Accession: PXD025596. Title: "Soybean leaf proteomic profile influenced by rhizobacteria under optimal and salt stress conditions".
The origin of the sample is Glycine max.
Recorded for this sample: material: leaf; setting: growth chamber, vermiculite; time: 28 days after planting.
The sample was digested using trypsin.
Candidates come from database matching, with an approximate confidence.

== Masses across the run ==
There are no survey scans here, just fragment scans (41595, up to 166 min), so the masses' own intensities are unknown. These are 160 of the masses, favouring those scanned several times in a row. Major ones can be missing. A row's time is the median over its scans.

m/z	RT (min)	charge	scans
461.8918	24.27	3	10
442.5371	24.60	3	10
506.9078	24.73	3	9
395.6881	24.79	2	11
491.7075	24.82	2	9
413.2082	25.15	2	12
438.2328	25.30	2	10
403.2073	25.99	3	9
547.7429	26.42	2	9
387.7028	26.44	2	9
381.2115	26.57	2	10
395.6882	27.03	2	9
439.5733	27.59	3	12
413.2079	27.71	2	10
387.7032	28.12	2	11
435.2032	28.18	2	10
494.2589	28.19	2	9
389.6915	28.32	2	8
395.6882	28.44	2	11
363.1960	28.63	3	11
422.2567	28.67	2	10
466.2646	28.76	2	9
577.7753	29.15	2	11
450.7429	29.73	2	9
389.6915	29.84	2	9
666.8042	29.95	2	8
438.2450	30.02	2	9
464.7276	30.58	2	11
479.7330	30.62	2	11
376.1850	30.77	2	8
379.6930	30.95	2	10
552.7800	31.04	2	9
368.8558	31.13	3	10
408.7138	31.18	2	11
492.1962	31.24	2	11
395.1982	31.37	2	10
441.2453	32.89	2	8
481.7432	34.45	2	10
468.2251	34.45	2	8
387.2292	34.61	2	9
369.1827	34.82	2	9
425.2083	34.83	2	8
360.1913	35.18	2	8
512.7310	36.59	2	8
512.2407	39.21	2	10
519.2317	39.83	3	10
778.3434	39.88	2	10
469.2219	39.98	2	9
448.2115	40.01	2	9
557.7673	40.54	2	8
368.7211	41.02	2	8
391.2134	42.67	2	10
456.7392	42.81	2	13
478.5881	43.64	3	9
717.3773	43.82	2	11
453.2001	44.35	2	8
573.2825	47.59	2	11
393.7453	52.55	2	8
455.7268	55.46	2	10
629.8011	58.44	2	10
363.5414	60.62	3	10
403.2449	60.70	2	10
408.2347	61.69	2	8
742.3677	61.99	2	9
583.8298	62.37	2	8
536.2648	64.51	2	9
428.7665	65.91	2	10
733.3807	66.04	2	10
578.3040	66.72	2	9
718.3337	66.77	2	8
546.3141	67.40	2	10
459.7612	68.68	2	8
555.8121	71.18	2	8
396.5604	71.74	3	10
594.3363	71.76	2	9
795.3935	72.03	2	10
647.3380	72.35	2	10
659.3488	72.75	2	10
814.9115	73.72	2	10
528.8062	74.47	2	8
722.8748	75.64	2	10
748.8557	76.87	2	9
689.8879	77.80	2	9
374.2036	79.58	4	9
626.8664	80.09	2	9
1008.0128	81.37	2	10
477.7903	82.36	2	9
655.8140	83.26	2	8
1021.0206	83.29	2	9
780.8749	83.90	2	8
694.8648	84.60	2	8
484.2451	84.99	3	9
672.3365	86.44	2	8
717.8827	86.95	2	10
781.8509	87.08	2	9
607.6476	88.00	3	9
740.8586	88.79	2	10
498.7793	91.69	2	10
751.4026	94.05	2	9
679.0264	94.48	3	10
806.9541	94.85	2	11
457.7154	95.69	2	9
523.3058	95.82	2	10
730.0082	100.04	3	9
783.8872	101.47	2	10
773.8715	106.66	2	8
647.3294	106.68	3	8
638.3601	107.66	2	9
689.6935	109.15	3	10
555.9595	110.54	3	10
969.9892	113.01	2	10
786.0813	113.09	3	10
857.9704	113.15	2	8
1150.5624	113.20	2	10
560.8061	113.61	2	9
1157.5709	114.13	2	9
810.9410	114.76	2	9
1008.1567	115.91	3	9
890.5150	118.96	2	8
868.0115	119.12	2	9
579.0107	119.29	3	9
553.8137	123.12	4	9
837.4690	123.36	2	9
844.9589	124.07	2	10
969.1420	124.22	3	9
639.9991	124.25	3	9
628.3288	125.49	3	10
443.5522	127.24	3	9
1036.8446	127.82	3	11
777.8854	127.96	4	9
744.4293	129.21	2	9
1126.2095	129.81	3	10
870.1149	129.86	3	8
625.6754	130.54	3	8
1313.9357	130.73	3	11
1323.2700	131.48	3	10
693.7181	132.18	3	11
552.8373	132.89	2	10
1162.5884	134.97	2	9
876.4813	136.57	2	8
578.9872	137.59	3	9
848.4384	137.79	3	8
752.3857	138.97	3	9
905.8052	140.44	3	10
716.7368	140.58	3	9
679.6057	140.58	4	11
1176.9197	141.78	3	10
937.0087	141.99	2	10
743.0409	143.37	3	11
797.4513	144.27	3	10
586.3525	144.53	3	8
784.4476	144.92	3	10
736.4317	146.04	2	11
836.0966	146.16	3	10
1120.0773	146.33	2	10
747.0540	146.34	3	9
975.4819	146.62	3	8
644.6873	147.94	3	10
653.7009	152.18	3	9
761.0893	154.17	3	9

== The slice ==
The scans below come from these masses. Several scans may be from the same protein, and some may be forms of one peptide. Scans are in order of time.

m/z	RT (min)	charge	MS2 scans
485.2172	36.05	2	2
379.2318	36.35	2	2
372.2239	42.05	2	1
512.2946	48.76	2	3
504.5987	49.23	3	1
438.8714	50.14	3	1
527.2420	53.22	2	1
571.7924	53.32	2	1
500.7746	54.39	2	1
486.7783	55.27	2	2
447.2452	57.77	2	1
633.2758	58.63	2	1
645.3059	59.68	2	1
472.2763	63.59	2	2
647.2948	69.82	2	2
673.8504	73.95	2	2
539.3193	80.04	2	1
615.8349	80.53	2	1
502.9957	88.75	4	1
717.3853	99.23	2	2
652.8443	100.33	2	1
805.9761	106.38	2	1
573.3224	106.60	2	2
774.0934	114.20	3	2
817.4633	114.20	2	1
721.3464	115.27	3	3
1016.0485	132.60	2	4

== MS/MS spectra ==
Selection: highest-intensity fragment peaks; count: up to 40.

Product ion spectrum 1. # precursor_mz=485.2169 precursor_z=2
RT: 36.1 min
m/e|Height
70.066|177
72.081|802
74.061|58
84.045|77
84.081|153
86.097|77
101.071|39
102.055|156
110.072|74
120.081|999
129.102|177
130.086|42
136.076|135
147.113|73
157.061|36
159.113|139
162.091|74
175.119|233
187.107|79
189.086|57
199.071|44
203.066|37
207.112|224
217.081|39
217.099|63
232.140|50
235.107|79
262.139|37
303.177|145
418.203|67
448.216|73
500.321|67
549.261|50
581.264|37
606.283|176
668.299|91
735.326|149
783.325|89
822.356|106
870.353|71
Annotation:
mz,ion
72.08,imm. V
175.12,y1
303.18,y3
159.11,a2
136.08,imm. Y
668.30,y6
783.33,y7
187.11,b2
870.35,y8
418.20,y4
232.14,y2
581.26,y5
Candidates:
- VSDSYDAGR, high, 99%
Likely also present: FSEGTSADR, 2+, precursor 485.22. Ions: b2 235.11, y4 448.22, y5 549.26, y6 606.28, y7 735.33, y8 822.36

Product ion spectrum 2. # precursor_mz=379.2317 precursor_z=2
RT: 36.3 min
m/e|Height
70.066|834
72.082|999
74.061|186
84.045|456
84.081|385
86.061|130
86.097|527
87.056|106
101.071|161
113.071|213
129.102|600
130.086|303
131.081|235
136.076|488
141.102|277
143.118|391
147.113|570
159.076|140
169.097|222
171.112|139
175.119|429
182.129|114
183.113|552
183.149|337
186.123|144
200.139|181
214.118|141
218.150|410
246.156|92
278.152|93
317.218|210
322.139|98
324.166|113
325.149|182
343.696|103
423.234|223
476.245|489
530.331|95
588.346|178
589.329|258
Annotation:
mz,ion
72.08,imm. V
129.10,y1-H2O
147.11,y1
84.05,imm. Q-NH3
218.15,y2
84.08,imm. K-NH3
130.09,y1-NH3
423.23,b4-H2O
317.22,y3
325.15,b3-NH3
200.14,a2
101.07,a1
324.17,b3-H2O
87.06,imm. N
530.33,y5
Candidates:
- QVNVVAK, fairly high, 95%

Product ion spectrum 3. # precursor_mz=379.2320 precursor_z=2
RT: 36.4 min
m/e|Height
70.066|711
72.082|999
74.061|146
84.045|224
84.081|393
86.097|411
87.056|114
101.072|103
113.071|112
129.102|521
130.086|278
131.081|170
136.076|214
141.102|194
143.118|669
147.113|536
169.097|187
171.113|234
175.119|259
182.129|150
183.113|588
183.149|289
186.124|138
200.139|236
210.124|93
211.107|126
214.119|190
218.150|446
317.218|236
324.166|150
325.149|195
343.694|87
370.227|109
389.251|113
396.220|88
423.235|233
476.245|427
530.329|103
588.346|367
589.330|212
Same precursor as scan 2 and at about the same time. The peaks in common include that scan's y1, y2, y3 and y5.
Annotation:
mz,ion
72.08,imm. V
147.11,y1
129.10,y1-H2O
218.15,y2
84.08,imm. K-NH3
130.09,y1-NH3
200.14,a2
317.22,y3
423.24,b4-H2O
84.05,imm. Q-NH3
325.15,b3-NH3
324.17,b3-H2O
211.11,b2-NH3
87.06,imm. N
370.23,p-H2O 2+
101.07,a1
530.33,y5
210.12,b2-H2O
Candidates:
- QVNVVAK, fairly high, 95%

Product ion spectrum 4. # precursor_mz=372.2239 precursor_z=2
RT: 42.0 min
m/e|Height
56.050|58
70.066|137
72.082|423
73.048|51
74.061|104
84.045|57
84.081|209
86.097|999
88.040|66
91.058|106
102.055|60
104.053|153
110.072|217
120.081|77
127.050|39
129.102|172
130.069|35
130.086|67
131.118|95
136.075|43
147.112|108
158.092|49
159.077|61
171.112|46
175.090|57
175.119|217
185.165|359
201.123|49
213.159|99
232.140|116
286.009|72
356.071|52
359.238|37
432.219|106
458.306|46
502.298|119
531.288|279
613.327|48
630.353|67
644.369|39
Annotation:
mz,ion
86.10,imm. L/I
72.08,imm. V
185.17,a2
531.29,y5
175.12,y1
232.14,y2
432.22,y4
213.16,b2
630.35,y6
102.06,imm. E
84.05,imm. E-H2O
158.09,y1-NH3
613.33,y6-NH3
171.11,int(VA)
Candidates:
- LVVAEGR, fairly high, 95%

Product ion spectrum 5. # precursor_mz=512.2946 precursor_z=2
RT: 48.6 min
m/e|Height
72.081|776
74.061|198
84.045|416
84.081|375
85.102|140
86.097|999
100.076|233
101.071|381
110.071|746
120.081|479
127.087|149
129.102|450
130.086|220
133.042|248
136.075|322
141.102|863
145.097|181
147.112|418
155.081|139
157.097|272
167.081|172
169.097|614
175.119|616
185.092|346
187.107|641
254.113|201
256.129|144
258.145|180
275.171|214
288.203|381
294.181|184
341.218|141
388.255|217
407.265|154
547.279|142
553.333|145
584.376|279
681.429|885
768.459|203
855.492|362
Annotation:
mz,ion
86.10,imm. L/I
681.43,y6
141.10,a2
72.08,imm. V
169.10,b2
129.10,y1-H2O
147.11,y1
84.05,imm. Q-NH3
101.07,imm. Q
84.08,imm. K-NH3
855.49,y8
185.09,int(PS)
584.38,y5
157.10,int(PS-CO)
130.09,y1-NH3
388.26,y3
275.17,y2
768.46,y7
294.18,int(PPV)
258.15,y2-NH3
167.08,int(PS-H2O)
407.27,int(PPVI)
256.13,b3
341.22,y6 2+
Candidates:
- APSSPPVIQK, high, 99%

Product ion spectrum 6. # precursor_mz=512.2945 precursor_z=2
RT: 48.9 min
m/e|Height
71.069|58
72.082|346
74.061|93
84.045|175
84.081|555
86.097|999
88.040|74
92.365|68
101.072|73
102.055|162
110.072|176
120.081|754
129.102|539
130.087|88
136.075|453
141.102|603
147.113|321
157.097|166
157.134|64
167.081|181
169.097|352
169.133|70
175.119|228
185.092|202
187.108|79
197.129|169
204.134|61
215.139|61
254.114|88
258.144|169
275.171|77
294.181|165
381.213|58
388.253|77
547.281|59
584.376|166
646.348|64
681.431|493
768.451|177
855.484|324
The same precursor as scan 5 and at about the same time. Recurring here: that scan's b2, y1, y2, y3, y5, y6, y7 and y8.
Annotation:
mz,ion
86.10,imm. L/I
141.10,a2
84.08,imm. K-NH3
129.10,y1-H2O
681.43,y6
169.10,b2
72.08,imm. V
855.48,y8
147.11,y1
185.09,int(PS)
167.08,int(PS-H2O)
768.45,y7
84.05,imm. Q-NH3
258.14,y2-NH3
197.13,int(PV)
584.38,y5
157.10,int(PS-CO)
294.18,int(PPV)
130.09,y1-NH3
388.25,y3
275.17,y2
101.07,imm. Q
169.13,int(PV-CO)
381.21,int(SPPV)
Candidates:
- APSSPPVIQK, high, 99%

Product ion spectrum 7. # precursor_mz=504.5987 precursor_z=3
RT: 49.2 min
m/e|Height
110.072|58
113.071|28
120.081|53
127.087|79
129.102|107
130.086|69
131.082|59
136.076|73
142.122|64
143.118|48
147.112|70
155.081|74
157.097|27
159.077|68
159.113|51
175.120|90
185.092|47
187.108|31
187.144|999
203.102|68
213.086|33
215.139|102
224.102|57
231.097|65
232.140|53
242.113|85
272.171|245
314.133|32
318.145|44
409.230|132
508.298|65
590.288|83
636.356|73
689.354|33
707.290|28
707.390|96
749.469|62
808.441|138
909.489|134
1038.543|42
Annotation:
mz,ion
187.14,a2
272.17,y2
808.44,y7
909.49,y8
409.23,y3
215.14,b2
707.39,y6
175.12,y1
636.36,y5
159.08,int(GT)
203.10,int(TT)
231.10,int(TE)
508.30,y4
131.08,int(GT-CO)
110.07,imm. H
185.09,int(TT-H2O)
213.09,int(TE-H2O)
Candidates:
- TIGTTETTAQVHPR, high, 99%

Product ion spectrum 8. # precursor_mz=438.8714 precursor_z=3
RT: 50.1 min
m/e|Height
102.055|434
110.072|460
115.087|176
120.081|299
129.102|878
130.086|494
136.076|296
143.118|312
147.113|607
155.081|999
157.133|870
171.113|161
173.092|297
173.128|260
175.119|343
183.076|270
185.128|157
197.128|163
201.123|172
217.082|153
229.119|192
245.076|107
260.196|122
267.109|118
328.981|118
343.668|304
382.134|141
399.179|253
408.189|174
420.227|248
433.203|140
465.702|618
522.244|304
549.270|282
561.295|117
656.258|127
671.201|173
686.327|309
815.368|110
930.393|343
Annotation:
mz,ion
129.10,y1-H2O
157.13,int(AI-CO)
465.70,y7 2+
147.11,y1
130.09,y1-NH3
110.07,imm. H
102.06,a1
930.39,y7
686.33,y5
522.24,y8 2+
343.67,y5 2+
173.09,a2
549.27,y4
183.08,b2-H2O
399.18,y6-H2O 2+
420.23,y3
229.12,int(ID)
408.19,y6 2+
201.12,int(ID-CO)
185.13,int(AI)
217.08,int(DE-CO)
382.13,int(DEH)
260.20,y2
267.11,int(EH)
815.37,y6
245.08,int(DE)
Candidates:
- EAAIDEHEC(+57.02)LK, high, 99%

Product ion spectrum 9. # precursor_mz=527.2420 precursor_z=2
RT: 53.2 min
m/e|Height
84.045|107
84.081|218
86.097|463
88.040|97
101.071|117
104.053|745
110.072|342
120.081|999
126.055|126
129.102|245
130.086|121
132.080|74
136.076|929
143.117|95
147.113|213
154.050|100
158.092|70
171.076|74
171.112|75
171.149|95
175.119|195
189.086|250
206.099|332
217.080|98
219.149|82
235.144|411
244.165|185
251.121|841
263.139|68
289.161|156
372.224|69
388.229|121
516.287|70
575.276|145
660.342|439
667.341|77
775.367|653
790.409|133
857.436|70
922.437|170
Annotation:
mz,ion
120.08,imm. F
251.12,a2
104.05,imm. M
775.37,y8
660.34,y7
175.12,y1
922.44,y9
289.16,y3
388.23,y4
101.07,imm. Q
84.05,imm. Q-NH3
88.04,imm. D
516.29,y5
158.09,y1-NH3
Candidates:
- MFDGSQVGGR, high, 99%

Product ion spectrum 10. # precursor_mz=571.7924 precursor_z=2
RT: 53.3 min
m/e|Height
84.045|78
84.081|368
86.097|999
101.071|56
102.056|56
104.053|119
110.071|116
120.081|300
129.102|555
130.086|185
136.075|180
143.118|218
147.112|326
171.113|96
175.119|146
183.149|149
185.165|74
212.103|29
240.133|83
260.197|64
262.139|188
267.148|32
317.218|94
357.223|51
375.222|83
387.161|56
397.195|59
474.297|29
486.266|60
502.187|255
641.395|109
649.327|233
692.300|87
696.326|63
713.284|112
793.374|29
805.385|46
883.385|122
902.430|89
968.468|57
Annotation:
mz,ion
86.10,imm. L/I
129.10,y1-H2O
84.08,imm. K-NH3
147.11,y1
502.19,b4
130.09,y1-NH3
883.39,b8
713.28,b6
641.40,y6
317.22,y3
260.20,y2
387.16,b3
Candidates:
- DRDDPNLGLK, fairly high, 90%
- DRDDPNLGIK, very low, 5%
I/L variants: identical fragment masses.

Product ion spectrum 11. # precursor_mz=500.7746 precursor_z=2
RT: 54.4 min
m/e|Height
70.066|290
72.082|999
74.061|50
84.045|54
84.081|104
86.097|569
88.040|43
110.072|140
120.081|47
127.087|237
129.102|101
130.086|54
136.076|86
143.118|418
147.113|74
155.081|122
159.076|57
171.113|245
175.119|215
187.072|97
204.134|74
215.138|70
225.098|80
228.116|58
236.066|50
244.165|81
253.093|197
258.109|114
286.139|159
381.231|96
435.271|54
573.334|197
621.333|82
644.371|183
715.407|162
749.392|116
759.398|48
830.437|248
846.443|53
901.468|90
Annotation:
mz,ion
72.08,imm. V
86.10,imm. L/I
143.12,a2
830.44,y8
171.11,b2
175.12,y1
573.33,y5
644.37,y6
715.41,y7
286.14,b3
258.11,int(ADA)
187.07,int(AD)
901.47,y9
159.08,int(AD-CO)
84.05,imm. E-H2O
88.04,imm. D
Candidates:
- VADAAGEVIR, high, 99%

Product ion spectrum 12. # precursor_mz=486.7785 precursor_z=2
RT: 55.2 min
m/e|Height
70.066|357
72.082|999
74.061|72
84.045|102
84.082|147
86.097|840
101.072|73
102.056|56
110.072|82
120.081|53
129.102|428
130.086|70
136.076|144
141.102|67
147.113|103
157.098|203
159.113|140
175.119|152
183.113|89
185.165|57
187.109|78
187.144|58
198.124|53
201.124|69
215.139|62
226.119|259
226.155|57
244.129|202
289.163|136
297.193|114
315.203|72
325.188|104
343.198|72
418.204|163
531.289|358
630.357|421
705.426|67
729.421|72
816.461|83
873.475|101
Annotation:
mz,ion
72.08,imm. V
86.10,imm. L/I
129.10,a2
630.36,y6
531.29,y5
226.12,b3-H2O
157.10,b2
244.13,b3
418.20,y4
175.12,y1
159.11,int(SV-CO)
289.16,y3
325.19,b4-H2O
84.05,imm. E-H2O
873.48,y9
816.46,y8
187.11,int(SV)
343.20,b4
315.20,a4
729.42,y7
102.06,imm. E
Candidates:
- VGSVVLEGGR, high, 99%

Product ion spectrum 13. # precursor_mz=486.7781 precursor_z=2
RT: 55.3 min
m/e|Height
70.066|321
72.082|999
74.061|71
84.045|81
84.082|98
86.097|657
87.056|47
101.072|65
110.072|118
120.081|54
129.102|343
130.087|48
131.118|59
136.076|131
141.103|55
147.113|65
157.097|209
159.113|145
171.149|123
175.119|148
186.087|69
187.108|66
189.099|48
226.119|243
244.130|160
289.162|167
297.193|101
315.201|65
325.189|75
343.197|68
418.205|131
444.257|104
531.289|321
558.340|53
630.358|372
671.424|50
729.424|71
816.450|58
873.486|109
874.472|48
The same precursor as scan 12 and at about the same time. Recurring here: scan 12's b4, y1, y3, y4, y5, y6, y7 and y9.
Annotation:
mz,ion
72.08,imm. V
86.10,imm. L/I
630.36,y6
129.10,a2
531.29,y5
226.12,b3-H2O
157.10,b2
289.16,y3
244.13,b3
175.12,y1
159.11,int(SV-CO)
418.21,y4
873.49,y9
84.05,imm. E-H2O
325.19,b4-H2O
729.42,y7
343.20,b4
187.11,int(SV)
315.20,a4
Candidates:
- VGSVVLEGGR, high, 99%

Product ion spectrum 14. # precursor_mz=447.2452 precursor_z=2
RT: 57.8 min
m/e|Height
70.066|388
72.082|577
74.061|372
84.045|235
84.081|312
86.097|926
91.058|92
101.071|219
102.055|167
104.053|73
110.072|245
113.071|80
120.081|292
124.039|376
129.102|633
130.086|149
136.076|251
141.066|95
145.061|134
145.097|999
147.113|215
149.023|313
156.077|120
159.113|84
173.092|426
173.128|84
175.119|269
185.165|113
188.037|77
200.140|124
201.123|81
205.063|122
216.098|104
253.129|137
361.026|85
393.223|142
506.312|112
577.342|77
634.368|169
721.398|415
Annotation:
mz,ion
145.10,a2
86.10,imm. L/I
173.09,b2
721.40,y7
74.06,a1
120.08,imm. F
175.12,y1
634.37,y6
393.22,y3
145.06,int(SG)
506.31,y4
216.10,int(ASG)
577.34,y5
Candidates:
- TASGAIFAR, high, 99%

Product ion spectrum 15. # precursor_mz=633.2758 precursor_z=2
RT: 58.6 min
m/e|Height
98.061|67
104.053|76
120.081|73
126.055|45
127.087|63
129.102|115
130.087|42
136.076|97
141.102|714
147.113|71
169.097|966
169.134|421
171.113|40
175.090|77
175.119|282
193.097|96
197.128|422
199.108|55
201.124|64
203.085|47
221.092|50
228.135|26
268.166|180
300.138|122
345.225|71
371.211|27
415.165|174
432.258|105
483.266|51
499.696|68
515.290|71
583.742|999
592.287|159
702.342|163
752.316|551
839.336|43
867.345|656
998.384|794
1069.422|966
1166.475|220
Annotation:
mz,ion
583.74,y10 2+
169.10,int(PA)
1069.42,y9
998.38,y8
141.10,int(PA-CO)
867.35,y7
752.32,y6
197.13,b2
169.13,a2
175.12,y1
1166.48,y10
268.17,b3
415.17,int(PAMD)
592.29,y5
300.14,int(PAM)
432.26,y4
175.09,int(AM-CO)
104.05,imm. M
345.23,y3
499.70,y8 2+
203.09,int(AM)
171.11,int(GI)
Candidates:
- VPAMDC(+57.02)C(+57.02)SGIR, high, 99%

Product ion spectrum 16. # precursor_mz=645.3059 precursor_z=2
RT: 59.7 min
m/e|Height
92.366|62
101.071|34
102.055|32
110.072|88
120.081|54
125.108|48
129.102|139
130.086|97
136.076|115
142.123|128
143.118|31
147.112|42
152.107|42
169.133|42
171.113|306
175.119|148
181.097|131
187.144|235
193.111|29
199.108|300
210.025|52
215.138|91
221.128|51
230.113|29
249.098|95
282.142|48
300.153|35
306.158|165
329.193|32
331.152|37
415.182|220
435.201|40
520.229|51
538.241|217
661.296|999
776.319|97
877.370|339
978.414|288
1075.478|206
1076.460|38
Annotation:
mz,ion
661.30,y5
877.37,y7
171.11,int(TP-CO)
199.11,int(TP)
978.41,y8
187.14,a2
415.18,int(PTTD)
538.24,y9 2+
1075.48,y9
306.16,y2
175.12,y1
181.10,int(TP-H2O)
776.32,y6
215.14,b2
282.14,int(TPT-H2O)
435.20,y3
331.15,y5 2+
300.15,int(TPT)
102.06,imm. E
Candidates:
- LTPTTDPEEMR, high, 99%

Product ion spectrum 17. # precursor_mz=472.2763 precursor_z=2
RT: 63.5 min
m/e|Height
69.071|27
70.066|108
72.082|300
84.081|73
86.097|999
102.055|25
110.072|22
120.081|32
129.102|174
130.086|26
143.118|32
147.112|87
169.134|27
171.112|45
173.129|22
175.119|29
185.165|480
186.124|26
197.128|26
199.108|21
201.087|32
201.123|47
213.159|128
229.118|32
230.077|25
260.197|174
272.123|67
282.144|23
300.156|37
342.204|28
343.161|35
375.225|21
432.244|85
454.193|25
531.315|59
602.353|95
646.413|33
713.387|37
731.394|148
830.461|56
Annotation:
mz,ion
86.10,imm. L/I
185.17,a2
72.08,imm. V
129.10,y1-H2O
260.20,y2
731.39,y7
213.16,b2
602.35,y6
147.11,y1
432.24,y4
84.08,imm. K-NH3
272.12,int(VGD)
531.32,y5
830.46,y8
201.12,int(VE-CO)
171.11,int(AV)
300.16,int(VEA)
713.39,y7-H2O
343.16,int(AVGD)
143.12,int(AV-CO)
201.09,int(EA)
229.12,int(VE)
342.20,b3
130.09,y1-NH3
102.06,imm. E
282.14,int(VEA-H2O)
375.23,y3
Candidates:
- IVEAVGDLK, high, 99%

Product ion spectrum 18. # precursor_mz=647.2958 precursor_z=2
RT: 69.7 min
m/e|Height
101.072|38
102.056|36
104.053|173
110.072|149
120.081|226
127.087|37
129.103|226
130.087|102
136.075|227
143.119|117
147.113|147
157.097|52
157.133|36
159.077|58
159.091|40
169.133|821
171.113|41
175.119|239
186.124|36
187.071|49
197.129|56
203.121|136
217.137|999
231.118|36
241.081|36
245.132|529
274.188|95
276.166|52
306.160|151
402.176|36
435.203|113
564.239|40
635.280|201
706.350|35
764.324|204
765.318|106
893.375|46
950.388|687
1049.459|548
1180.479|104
Annotation:
mz,ion
217.14,a2
950.39,y8
1049.46,y9
245.13,b2
175.12,y1
129.10,int(VG-CO)
764.32,y6
635.28,y5
104.05,imm. M
306.16,y2
203.12,int(MV-CO)
435.20,y3
159.08,int(GE-CO)
157.10,int(VG)
187.07,int(GE)
893.38,y7
564.24,y4
231.12,int(MV)
102.06,imm. E
Candidates:
- IMVGEEAEEMR, high, 99%

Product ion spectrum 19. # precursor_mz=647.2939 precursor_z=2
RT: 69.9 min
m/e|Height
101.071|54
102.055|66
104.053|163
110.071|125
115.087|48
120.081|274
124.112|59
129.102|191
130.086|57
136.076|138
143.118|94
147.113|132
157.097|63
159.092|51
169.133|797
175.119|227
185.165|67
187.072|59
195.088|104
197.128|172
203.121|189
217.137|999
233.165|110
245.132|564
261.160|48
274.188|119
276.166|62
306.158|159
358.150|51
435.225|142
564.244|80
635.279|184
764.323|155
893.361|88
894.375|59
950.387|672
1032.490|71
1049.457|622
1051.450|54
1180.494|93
The same precursor as scan 18 and at about the same time. The peaks in common include that scan's y1, y2, y4, y5, y6, y7, y8 and y9.
Annotation:
mz,ion
217.14,a2
950.39,y8
1049.46,y9
245.13,b2
175.12,y1
129.10,int(VG-CO)
635.28,y5
104.05,imm. M
306.16,y2
764.32,y6
1180.49,y10
893.36,y7
564.24,y4
102.06,imm. E
157.10,int(VG)
187.07,int(GE)
Candidates:
- IMVGEEAEEMR, high, 99%

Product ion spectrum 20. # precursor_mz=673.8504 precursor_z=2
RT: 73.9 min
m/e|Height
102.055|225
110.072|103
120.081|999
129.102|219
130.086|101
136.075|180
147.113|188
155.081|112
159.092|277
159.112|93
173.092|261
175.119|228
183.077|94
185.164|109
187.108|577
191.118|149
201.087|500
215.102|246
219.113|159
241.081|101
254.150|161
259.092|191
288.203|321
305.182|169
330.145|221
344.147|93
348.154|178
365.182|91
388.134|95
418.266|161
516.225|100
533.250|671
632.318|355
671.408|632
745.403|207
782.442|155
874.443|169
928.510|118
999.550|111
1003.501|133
Annotation:
mz,ion
120.08,imm. F
671.41,y7
201.09,b2
173.09,a2
102.06,a1
330.15,b3-H2O
129.10,y1-H2O
147.11,y1
348.15,b3
305.18,y3
254.15,int(PGV)
418.27,y4
219.11,int(AF)
782.44,y8-NH3
191.12,int(AF-CO)
928.51,y9
155.08,int(PG)
999.55,y10
130.09,y1-NH3
183.08,b2-H2O
Candidates:
- EAFAEQPGVLSAK, high, 99%
Likely also present: DVEEEIVPTC(+57.02)R, 2+, precursor 673.82. Ions: y1 175.12, b2 215.10, b3 344.15, y4 533.25, y5 632.32, y6 745.40, y7 874.44

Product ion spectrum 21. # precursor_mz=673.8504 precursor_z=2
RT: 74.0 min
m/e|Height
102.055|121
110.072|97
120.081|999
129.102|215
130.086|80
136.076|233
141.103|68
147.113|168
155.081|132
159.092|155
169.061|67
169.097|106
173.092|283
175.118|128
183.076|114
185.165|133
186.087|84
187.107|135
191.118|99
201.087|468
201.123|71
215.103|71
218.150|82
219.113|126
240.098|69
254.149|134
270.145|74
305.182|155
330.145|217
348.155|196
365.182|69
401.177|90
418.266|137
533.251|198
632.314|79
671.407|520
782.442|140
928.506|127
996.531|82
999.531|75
The same precursor as scan 20 and at about the same time. Recurring here: scan 20's b2, b3, y1, y3, y4, y7 and y9.
Annotation:
mz,ion
120.08,imm. F
671.41,y7
201.09,b2
173.09,a2
330.15,b3-H2O
129.10,y1-H2O
348.16,b3
147.11,y1
305.18,y3
782.44,y8-NH3
418.27,y4
254.15,int(PGV)
155.08,int(PG)
928.51,y9
219.11,int(AF)
102.06,a1
183.08,b2-H2O
191.12,int(AF-CO)
401.18,b4-H2O
218.15,y2
130.09,y1-NH3
201.12,y2-NH3
Candidates:
- EAFAEQPGVLSAK, high, 99%

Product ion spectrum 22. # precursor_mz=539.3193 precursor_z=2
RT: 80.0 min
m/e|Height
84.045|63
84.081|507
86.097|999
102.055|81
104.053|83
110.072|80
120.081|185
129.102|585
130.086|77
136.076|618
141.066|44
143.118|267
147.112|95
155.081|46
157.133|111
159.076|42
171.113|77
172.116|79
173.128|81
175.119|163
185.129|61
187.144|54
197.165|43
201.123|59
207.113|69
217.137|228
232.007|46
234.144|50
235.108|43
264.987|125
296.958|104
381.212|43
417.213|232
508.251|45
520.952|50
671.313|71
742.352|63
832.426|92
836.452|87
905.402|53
Annotation:
mz,ion
86.10,imm. L/I
129.10,y1-H2O
84.08,imm. K-NH3
120.08,imm. F
147.11,y1
836.45,y8
130.09,y1-NH3
234.14,y2
381.21,y3
Candidates:
- KIGVALDFSK, fairly high, 90%

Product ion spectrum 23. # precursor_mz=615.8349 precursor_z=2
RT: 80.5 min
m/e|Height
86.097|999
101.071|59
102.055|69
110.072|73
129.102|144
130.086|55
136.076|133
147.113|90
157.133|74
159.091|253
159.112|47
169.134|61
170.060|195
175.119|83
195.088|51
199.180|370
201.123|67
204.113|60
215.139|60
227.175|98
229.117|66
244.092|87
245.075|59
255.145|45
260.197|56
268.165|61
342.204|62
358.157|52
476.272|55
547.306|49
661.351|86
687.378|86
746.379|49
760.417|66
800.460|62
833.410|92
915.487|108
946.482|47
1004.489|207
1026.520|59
Annotation:
mz,ion
86.10,imm. L/I
199.18,a2
1004.49,y9
129.10,y1-H2O
227.18,b2
147.11,y1
661.35,y6
102.06,imm. E
201.12,int(LD-CO)
760.42,y7
229.12,int(LD)
342.20,b3
245.08,int(DE)
260.20,y2
476.27,y4
130.09,y1-NH3
547.31,y5
Candidates:
- LLDEVNASELK, high, 99%

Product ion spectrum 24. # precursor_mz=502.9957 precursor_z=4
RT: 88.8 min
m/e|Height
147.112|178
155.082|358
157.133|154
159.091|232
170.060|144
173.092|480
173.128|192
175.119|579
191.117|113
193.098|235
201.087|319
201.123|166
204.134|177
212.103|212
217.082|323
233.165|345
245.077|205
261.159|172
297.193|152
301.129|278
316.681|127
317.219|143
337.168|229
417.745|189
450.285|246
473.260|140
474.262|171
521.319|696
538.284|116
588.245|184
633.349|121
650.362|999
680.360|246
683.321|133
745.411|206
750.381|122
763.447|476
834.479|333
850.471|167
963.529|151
Annotation:
mz,ion
650.36,y5
521.32,y4
175.12,y1
173.09,a2
763.45,y6
834.48,y7
217.08,int(TD)
201.09,b2
301.13,int(YH)
450.29,y3
245.08,int(DE)
173.13,int(SI-CO)
417.75,y7 2+
588.25,b5
201.12,int(SI)
963.53,y8
473.26,y8-H2O 2+
683.32,b6-H2O
316.68,y5-H2O 2+
Candidates:
- AEYHSITDEEALEAFKR, high, 99%
Likely also present: GPGLFTDIGK, 2+, precursor 502.77. Ions: y1 147.11, b2 155.08, y2 204.13, b3 212.10, y3 317.22, y6 680.36, y8 850.47

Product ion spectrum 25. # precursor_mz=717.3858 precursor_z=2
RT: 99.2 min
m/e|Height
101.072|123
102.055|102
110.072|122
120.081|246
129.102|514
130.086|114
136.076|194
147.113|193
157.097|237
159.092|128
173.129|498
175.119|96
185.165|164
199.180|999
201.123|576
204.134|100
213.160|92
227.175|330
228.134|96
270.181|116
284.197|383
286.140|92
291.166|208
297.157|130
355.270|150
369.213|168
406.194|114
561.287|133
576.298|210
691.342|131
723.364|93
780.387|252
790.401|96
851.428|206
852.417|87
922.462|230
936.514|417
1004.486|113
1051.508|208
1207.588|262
Annotation:
mz,ion
199.18,a2
129.10,y1-H2O
284.20,b3
227.18,b2
1207.59,y13
780.39,y8
120.08,imm. F
157.10,int(GV)
922.46,y10
576.30,y6
1051.51,y11
291.17,y3
851.43,y9
147.11,y1
270.18,int(IGV)
406.19,y4
130.09,y1-NH3
102.06,imm. E
204.13,y2
723.36,y7
286.14,int(GVE)
Candidates:
- LIGVEAAGFGLDSGK, high, 99%

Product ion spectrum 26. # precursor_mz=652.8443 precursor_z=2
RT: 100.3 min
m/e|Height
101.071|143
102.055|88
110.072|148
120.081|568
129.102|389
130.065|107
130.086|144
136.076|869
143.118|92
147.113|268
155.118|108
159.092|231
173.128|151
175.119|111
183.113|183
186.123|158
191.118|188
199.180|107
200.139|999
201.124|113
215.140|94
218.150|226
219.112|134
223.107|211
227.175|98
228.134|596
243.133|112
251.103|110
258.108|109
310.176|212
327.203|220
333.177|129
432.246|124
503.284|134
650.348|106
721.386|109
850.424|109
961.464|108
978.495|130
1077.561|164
Annotation:
mz,ion
200.14,a2
228.13,b2
120.08,imm. F
129.10,y1-H2O
147.11,y1
218.15,y2
327.20,b3
310.18,b3-NH3
191.12,int(AF-CO)
1077.56,y10
130.09,y1-NH3
101.07,imm. Q
219.11,int(AF)
503.28,y5
978.50,y9
333.18,y3
432.25,y4
201.12,y2-NH3
721.39,y7
850.42,y8
258.11,int(QE)
961.46,y9-NH3
650.35,y6
102.06,imm. E
Candidates:
- NLVQEAFAVDAK, high, 99%

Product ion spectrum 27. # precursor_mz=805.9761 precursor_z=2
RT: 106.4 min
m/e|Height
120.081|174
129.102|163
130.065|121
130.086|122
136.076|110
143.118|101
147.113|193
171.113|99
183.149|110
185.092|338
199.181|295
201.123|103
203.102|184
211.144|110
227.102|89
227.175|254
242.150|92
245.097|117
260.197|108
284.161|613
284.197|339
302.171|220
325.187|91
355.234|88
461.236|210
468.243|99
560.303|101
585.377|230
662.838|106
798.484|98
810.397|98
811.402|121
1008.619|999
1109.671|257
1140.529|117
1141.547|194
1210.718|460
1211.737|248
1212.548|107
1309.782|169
Annotation:
mz,ion
1008.62,y9
284.16,b3-H2O
1210.72,y11
185.09,b2-H2O
1109.67,y10
585.38,y5
302.17,b3
203.10,b2
1309.78,y12
211.14,int(PL)
183.15,int(PL-CO)
201.12,int(TV)
798.48,y7
325.19,int(PLN)
Candidates:
- TTVVTTPLNVPLISR, high, 99%
Likely also present: LLGLAGC(+57.02)LSYVGGEAK, 2+, precursor 804.42. Ions: y1 147.11, b2 227.18, b3 284.20, y5 461.24, y6 560.30, y8 810.40, y11 1140.53

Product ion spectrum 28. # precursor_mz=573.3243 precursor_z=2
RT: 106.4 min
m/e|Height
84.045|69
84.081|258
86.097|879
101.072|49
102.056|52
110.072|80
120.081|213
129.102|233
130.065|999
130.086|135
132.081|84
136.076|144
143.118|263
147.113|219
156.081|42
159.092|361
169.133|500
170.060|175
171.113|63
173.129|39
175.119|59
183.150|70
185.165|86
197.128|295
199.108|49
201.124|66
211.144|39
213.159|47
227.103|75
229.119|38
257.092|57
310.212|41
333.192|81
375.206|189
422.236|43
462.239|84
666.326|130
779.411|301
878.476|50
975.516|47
Annotation:
mz,ion
86.10,imm. L/I
779.41,y7
143.12,a2
84.08,imm. K-NH3
129.10,y1-H2O
147.11,y1
120.08,imm. F
375.21,y3
130.09,y1-NH3
666.33,y6
462.24,y4
171.11,b2
878.48,y8
310.21,int(IPV)
Candidates:
- GIPVLGFSPMK, high, 99%

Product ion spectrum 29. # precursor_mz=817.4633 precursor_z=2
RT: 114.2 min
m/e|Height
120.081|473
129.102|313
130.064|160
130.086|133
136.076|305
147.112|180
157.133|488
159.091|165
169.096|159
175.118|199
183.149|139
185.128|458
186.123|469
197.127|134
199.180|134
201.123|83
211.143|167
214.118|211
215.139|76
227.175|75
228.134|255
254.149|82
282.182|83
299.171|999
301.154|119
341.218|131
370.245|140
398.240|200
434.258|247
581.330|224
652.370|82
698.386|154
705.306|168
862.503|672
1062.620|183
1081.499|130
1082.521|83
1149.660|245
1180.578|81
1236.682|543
Annotation:
mz,ion
299.17,b3
862.50,y8
1236.68,y12
157.13,a2
120.08,imm. F
186.12,int(NV-CO)
185.13,b2
129.10,y1-H2O
434.26,y4
1149.66,y11
581.33,y5
214.12,int(NV)
398.24,b4
1062.62,y10
147.11,y1
211.14,int(LP)
370.25,a4
183.15,int(LP-CO)
130.09,y1-NH3
201.12,int(SL)
282.18,int(PLA)
652.37,y6
Candidates:
- AINVSSSLPLAFSSLK, high, 99%
Likely also present: IGGLLVYDNTLWGGR, 2+, precursor 817.44. Ions: y1 175.12, b3 228.13, b4 341.22, y9 1081.50, y10 1180.58

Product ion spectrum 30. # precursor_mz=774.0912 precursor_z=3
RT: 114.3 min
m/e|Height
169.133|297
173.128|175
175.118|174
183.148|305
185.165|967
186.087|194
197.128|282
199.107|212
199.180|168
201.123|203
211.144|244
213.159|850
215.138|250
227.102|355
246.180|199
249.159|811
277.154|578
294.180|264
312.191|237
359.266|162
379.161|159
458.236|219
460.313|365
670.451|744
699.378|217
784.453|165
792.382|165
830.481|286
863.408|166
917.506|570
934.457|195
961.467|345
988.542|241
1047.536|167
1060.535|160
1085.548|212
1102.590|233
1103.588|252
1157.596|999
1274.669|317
Annotation:
mz,ion
185.17,a2
213.16,b2
670.45,y6
917.51,y8
460.31,y4
1274.67,y12
183.15,int(PI-CO)
830.48,y7
197.13,int(IT-H2O)
294.18,int(PIT-H2O)
1103.59,y10 13C
215.14,int(IT)
211.14,int(PI)
988.54,y9
312.19,int(PIT)
1102.59,y10
1085.55,y10-NH3
201.12,int(VT)
246.18,y2
186.09,int(AN)
173.13,int(VT-CO)
784.45,b8
359.27,y3
379.16,int(TNY)
Candidates:
- VLLGSVTNYVTANASC(+57.02)PITIVK, high, 99%

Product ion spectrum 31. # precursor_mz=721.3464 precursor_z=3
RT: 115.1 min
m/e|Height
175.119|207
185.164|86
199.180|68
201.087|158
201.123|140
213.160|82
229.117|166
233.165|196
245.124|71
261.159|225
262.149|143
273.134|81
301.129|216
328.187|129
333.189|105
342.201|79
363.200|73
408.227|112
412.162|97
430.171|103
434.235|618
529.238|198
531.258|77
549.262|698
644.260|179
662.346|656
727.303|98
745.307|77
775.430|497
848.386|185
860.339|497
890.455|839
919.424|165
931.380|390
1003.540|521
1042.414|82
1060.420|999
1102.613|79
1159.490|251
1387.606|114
Annotation:
mz,ion
1060.42,b9
890.46,y8
549.26,y5
662.35,y6
434.24,y4
1003.54,y9
860.34,b7
775.43,y7
931.38,b8
1159.49,b10
301.13,b2
175.12,y1
529.24,b4
644.26,b5
229.12,int(EV)
201.09,int(AE)
262.15,y2
201.12,int(EV-CO)
328.19,int(VLD)
1387.61,b12
333.19,y3
430.17,b3
727.30,b6-H2O
412.16,b3-H2O
185.16,int(VL-CO)
1042.41,b9-H2O
213.16,int(VL)
273.13,a2
342.20,int(EVL)
1102.61,y10
745.31,b6
245.12,y2-NH3
Candidates:
- HYEVDTDAEVLDLLDTASR, high, 99%
Likely also present: IFFIAWSPDTSR, 2+, precursor 720.37. Ions: b2 261.16, y3 363.20, b3 408.23, y7 848.39, y8 919.42

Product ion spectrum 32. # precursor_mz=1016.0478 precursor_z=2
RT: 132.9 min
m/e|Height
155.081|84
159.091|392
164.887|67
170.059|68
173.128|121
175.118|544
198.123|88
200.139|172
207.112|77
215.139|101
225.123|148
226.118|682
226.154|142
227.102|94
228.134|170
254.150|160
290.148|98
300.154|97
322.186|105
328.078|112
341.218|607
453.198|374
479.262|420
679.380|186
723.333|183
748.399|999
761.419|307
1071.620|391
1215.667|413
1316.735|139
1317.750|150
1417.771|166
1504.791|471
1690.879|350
Annotation:
mz,ion
748.40,y6
341.22,b3
175.12,y1
1504.79,y14
1215.67,y11
159.09,imm. W
1071.62,y9
1690.88,y15
200.14,a2
228.13,b2
1417.77,y13
1316.74,y12
322.19,y2
Candidates:
- NLLWSTTGSPLIPLSEFR, high, 99%

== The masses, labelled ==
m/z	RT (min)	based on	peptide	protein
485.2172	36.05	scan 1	VSDSYDAGR	RRM domain-containing protein (I1JQ98)
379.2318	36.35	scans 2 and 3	QVNVVAK	UspA domain-containing protein (C6SVX3)
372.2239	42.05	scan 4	LVVAEGR	FAD dependent oxidoreductase domain-containing protein (I1MVS9)
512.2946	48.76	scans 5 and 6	APSSPPVIQK	RRM domain-containing protein (I1JQ98)
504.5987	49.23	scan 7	TIGTTETTAQVHPR	FAD dependent oxidoreductase domain-containing protein (I1MVS9)
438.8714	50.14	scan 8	EAAIDEHEC(+57.02)LK	Glycosyltransferase (I1JE17)
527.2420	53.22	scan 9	MFDGSQVGGR	RRM domain-containing protein (I1JQ98)
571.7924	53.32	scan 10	DRDDPNLGLK	Bifunctional inhibitor/plant lipid transfer protein/seed storage helical domain-containing protein (I1K3U8)
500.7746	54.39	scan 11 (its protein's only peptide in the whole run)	VADAAGEVIR	histidinol-phosphatase (I1JSL1) (rests on one peptide)
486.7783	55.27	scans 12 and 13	VGSVVLEGGR	FAD dependent oxidoreductase domain-containing protein (I1MVS9)
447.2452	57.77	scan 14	TASGAIFAR	N-acyl-aliphatic-L-amino acid amidohydrolase (A0A0R0GUR9)
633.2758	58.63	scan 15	VPAMDC(+57.02)C(+57.02)SGIR	Bifunctional inhibitor/plant lipid transfer protein/seed storage helical domain-containing protein (I1K3U8)
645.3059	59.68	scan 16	LTPTTDPEEMR	N-acyl-aliphatic-L-amino acid amidohydrolase (A0A0R0GUR9)
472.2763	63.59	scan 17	IVEAVGDLK	UspA domain-containing protein (C6SVX3)
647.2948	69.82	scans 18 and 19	IMVGEEAEEMR	Glycosyltransferase (I1JE17)
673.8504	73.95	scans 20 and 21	EAFAEQPGVLSAK	RRM domain-containing protein (I1JQ98)
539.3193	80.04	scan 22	KIGVALDFSK	UspA domain-containing protein (C6SVX3)
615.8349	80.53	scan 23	LLDEVNASELK	Glycosyltransferase (I1JE17)
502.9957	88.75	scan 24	AEYHSITDEEALEAFKR	Tryptophan synthase (I1JFS9)
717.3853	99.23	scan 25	LIGVEAAGFGLDSGK	Tryptophan synthase (I1JFS9)
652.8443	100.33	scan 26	NLVQEAFAVDAK	Glutamine amidotransferase domain-containing protein (I1M2L9)
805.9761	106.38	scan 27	TTVVTTPLNVPLISR	Glycosyltransferase (I1JE17)
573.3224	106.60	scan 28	GIPVLGFSPMK	N-acyl-aliphatic-L-amino acid amidohydrolase (A0A0R0GUR9)
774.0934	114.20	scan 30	VLLGSVTNYVTANASC(+57.02)PITIVK	UspA domain-containing protein (C6SVX3)
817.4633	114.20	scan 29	AINVSSSLPLAFSSLK	Glutamine amidotransferase domain-containing protein (I1M2L9)
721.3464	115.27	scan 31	HYEVDTDAEVLDLLDTASR	UspA domain-containing protein (C6SVX3)
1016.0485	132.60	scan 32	NLLWSTTGSPLIPLSEFR	UspA domain-containing protein (C6SVX3)

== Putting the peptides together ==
- Scans 1, 5, 6, 9, 20 and 21: 4 peptides of RRM domain-containing protein (LOC100799014, I1JQ98). These scans cover residues 98-106, 165-174, 226-238 and 288-297 of its 314 residues.
- Scans 2, 3, 17, 22, 30, 31 and 32: 6 peptides of UspA domain-containing protein (LOC100499728, C6SVX3). These scans cover residues 6-15, 50-67, 74-92, 95-101, 111-119 and 136-157 of its 164 residues.
- Scans 4, 7, 12 and 13: 3 peptides of FAD dependent oxidoreductase domain-containing protein (LOC100783972, I1MVS9). These scans cover residues 160-173 and 199-215 of its 412 residues.
- Scans 8, 18, 19, 23 and 27: 4 peptides of Glycosyltransferase (LOC100816053, I1JE17). These scans cover residues 38-52, 198-208, 258-268 and 429-439 of its 475 residues.
- Scans 10 and 15: 2 peptides of Bifunctional inhibitor/plant lipid transfer protein/seed storage helical domain-containing protein (LOC100306483, I1K3U8). These scans cover residues 54-64 and 80-89 of its 193 residues.
- Scans 14, 16 and 28: 3 peptides of N-acyl-aliphatic-L-amino acid amidohydrolase (LOC100817383, A0A0R0GUR9). These scans cover residues 129-137, 310-320 and 396-406 of its 498 residues.
- Scans 24 and 25: 2 peptides of Tryptophan synthase (LOC100792812, I1JFS9). These scans cover residues 339-353 and 409-425 of its 479 residues.
- Scans 26 and 29: 2 peptides of Glutamine amidotransferase domain-containing protein (LOC100808286, I1M2L9). These scans cover residues 126-141 and 208-219 of its 244 residues.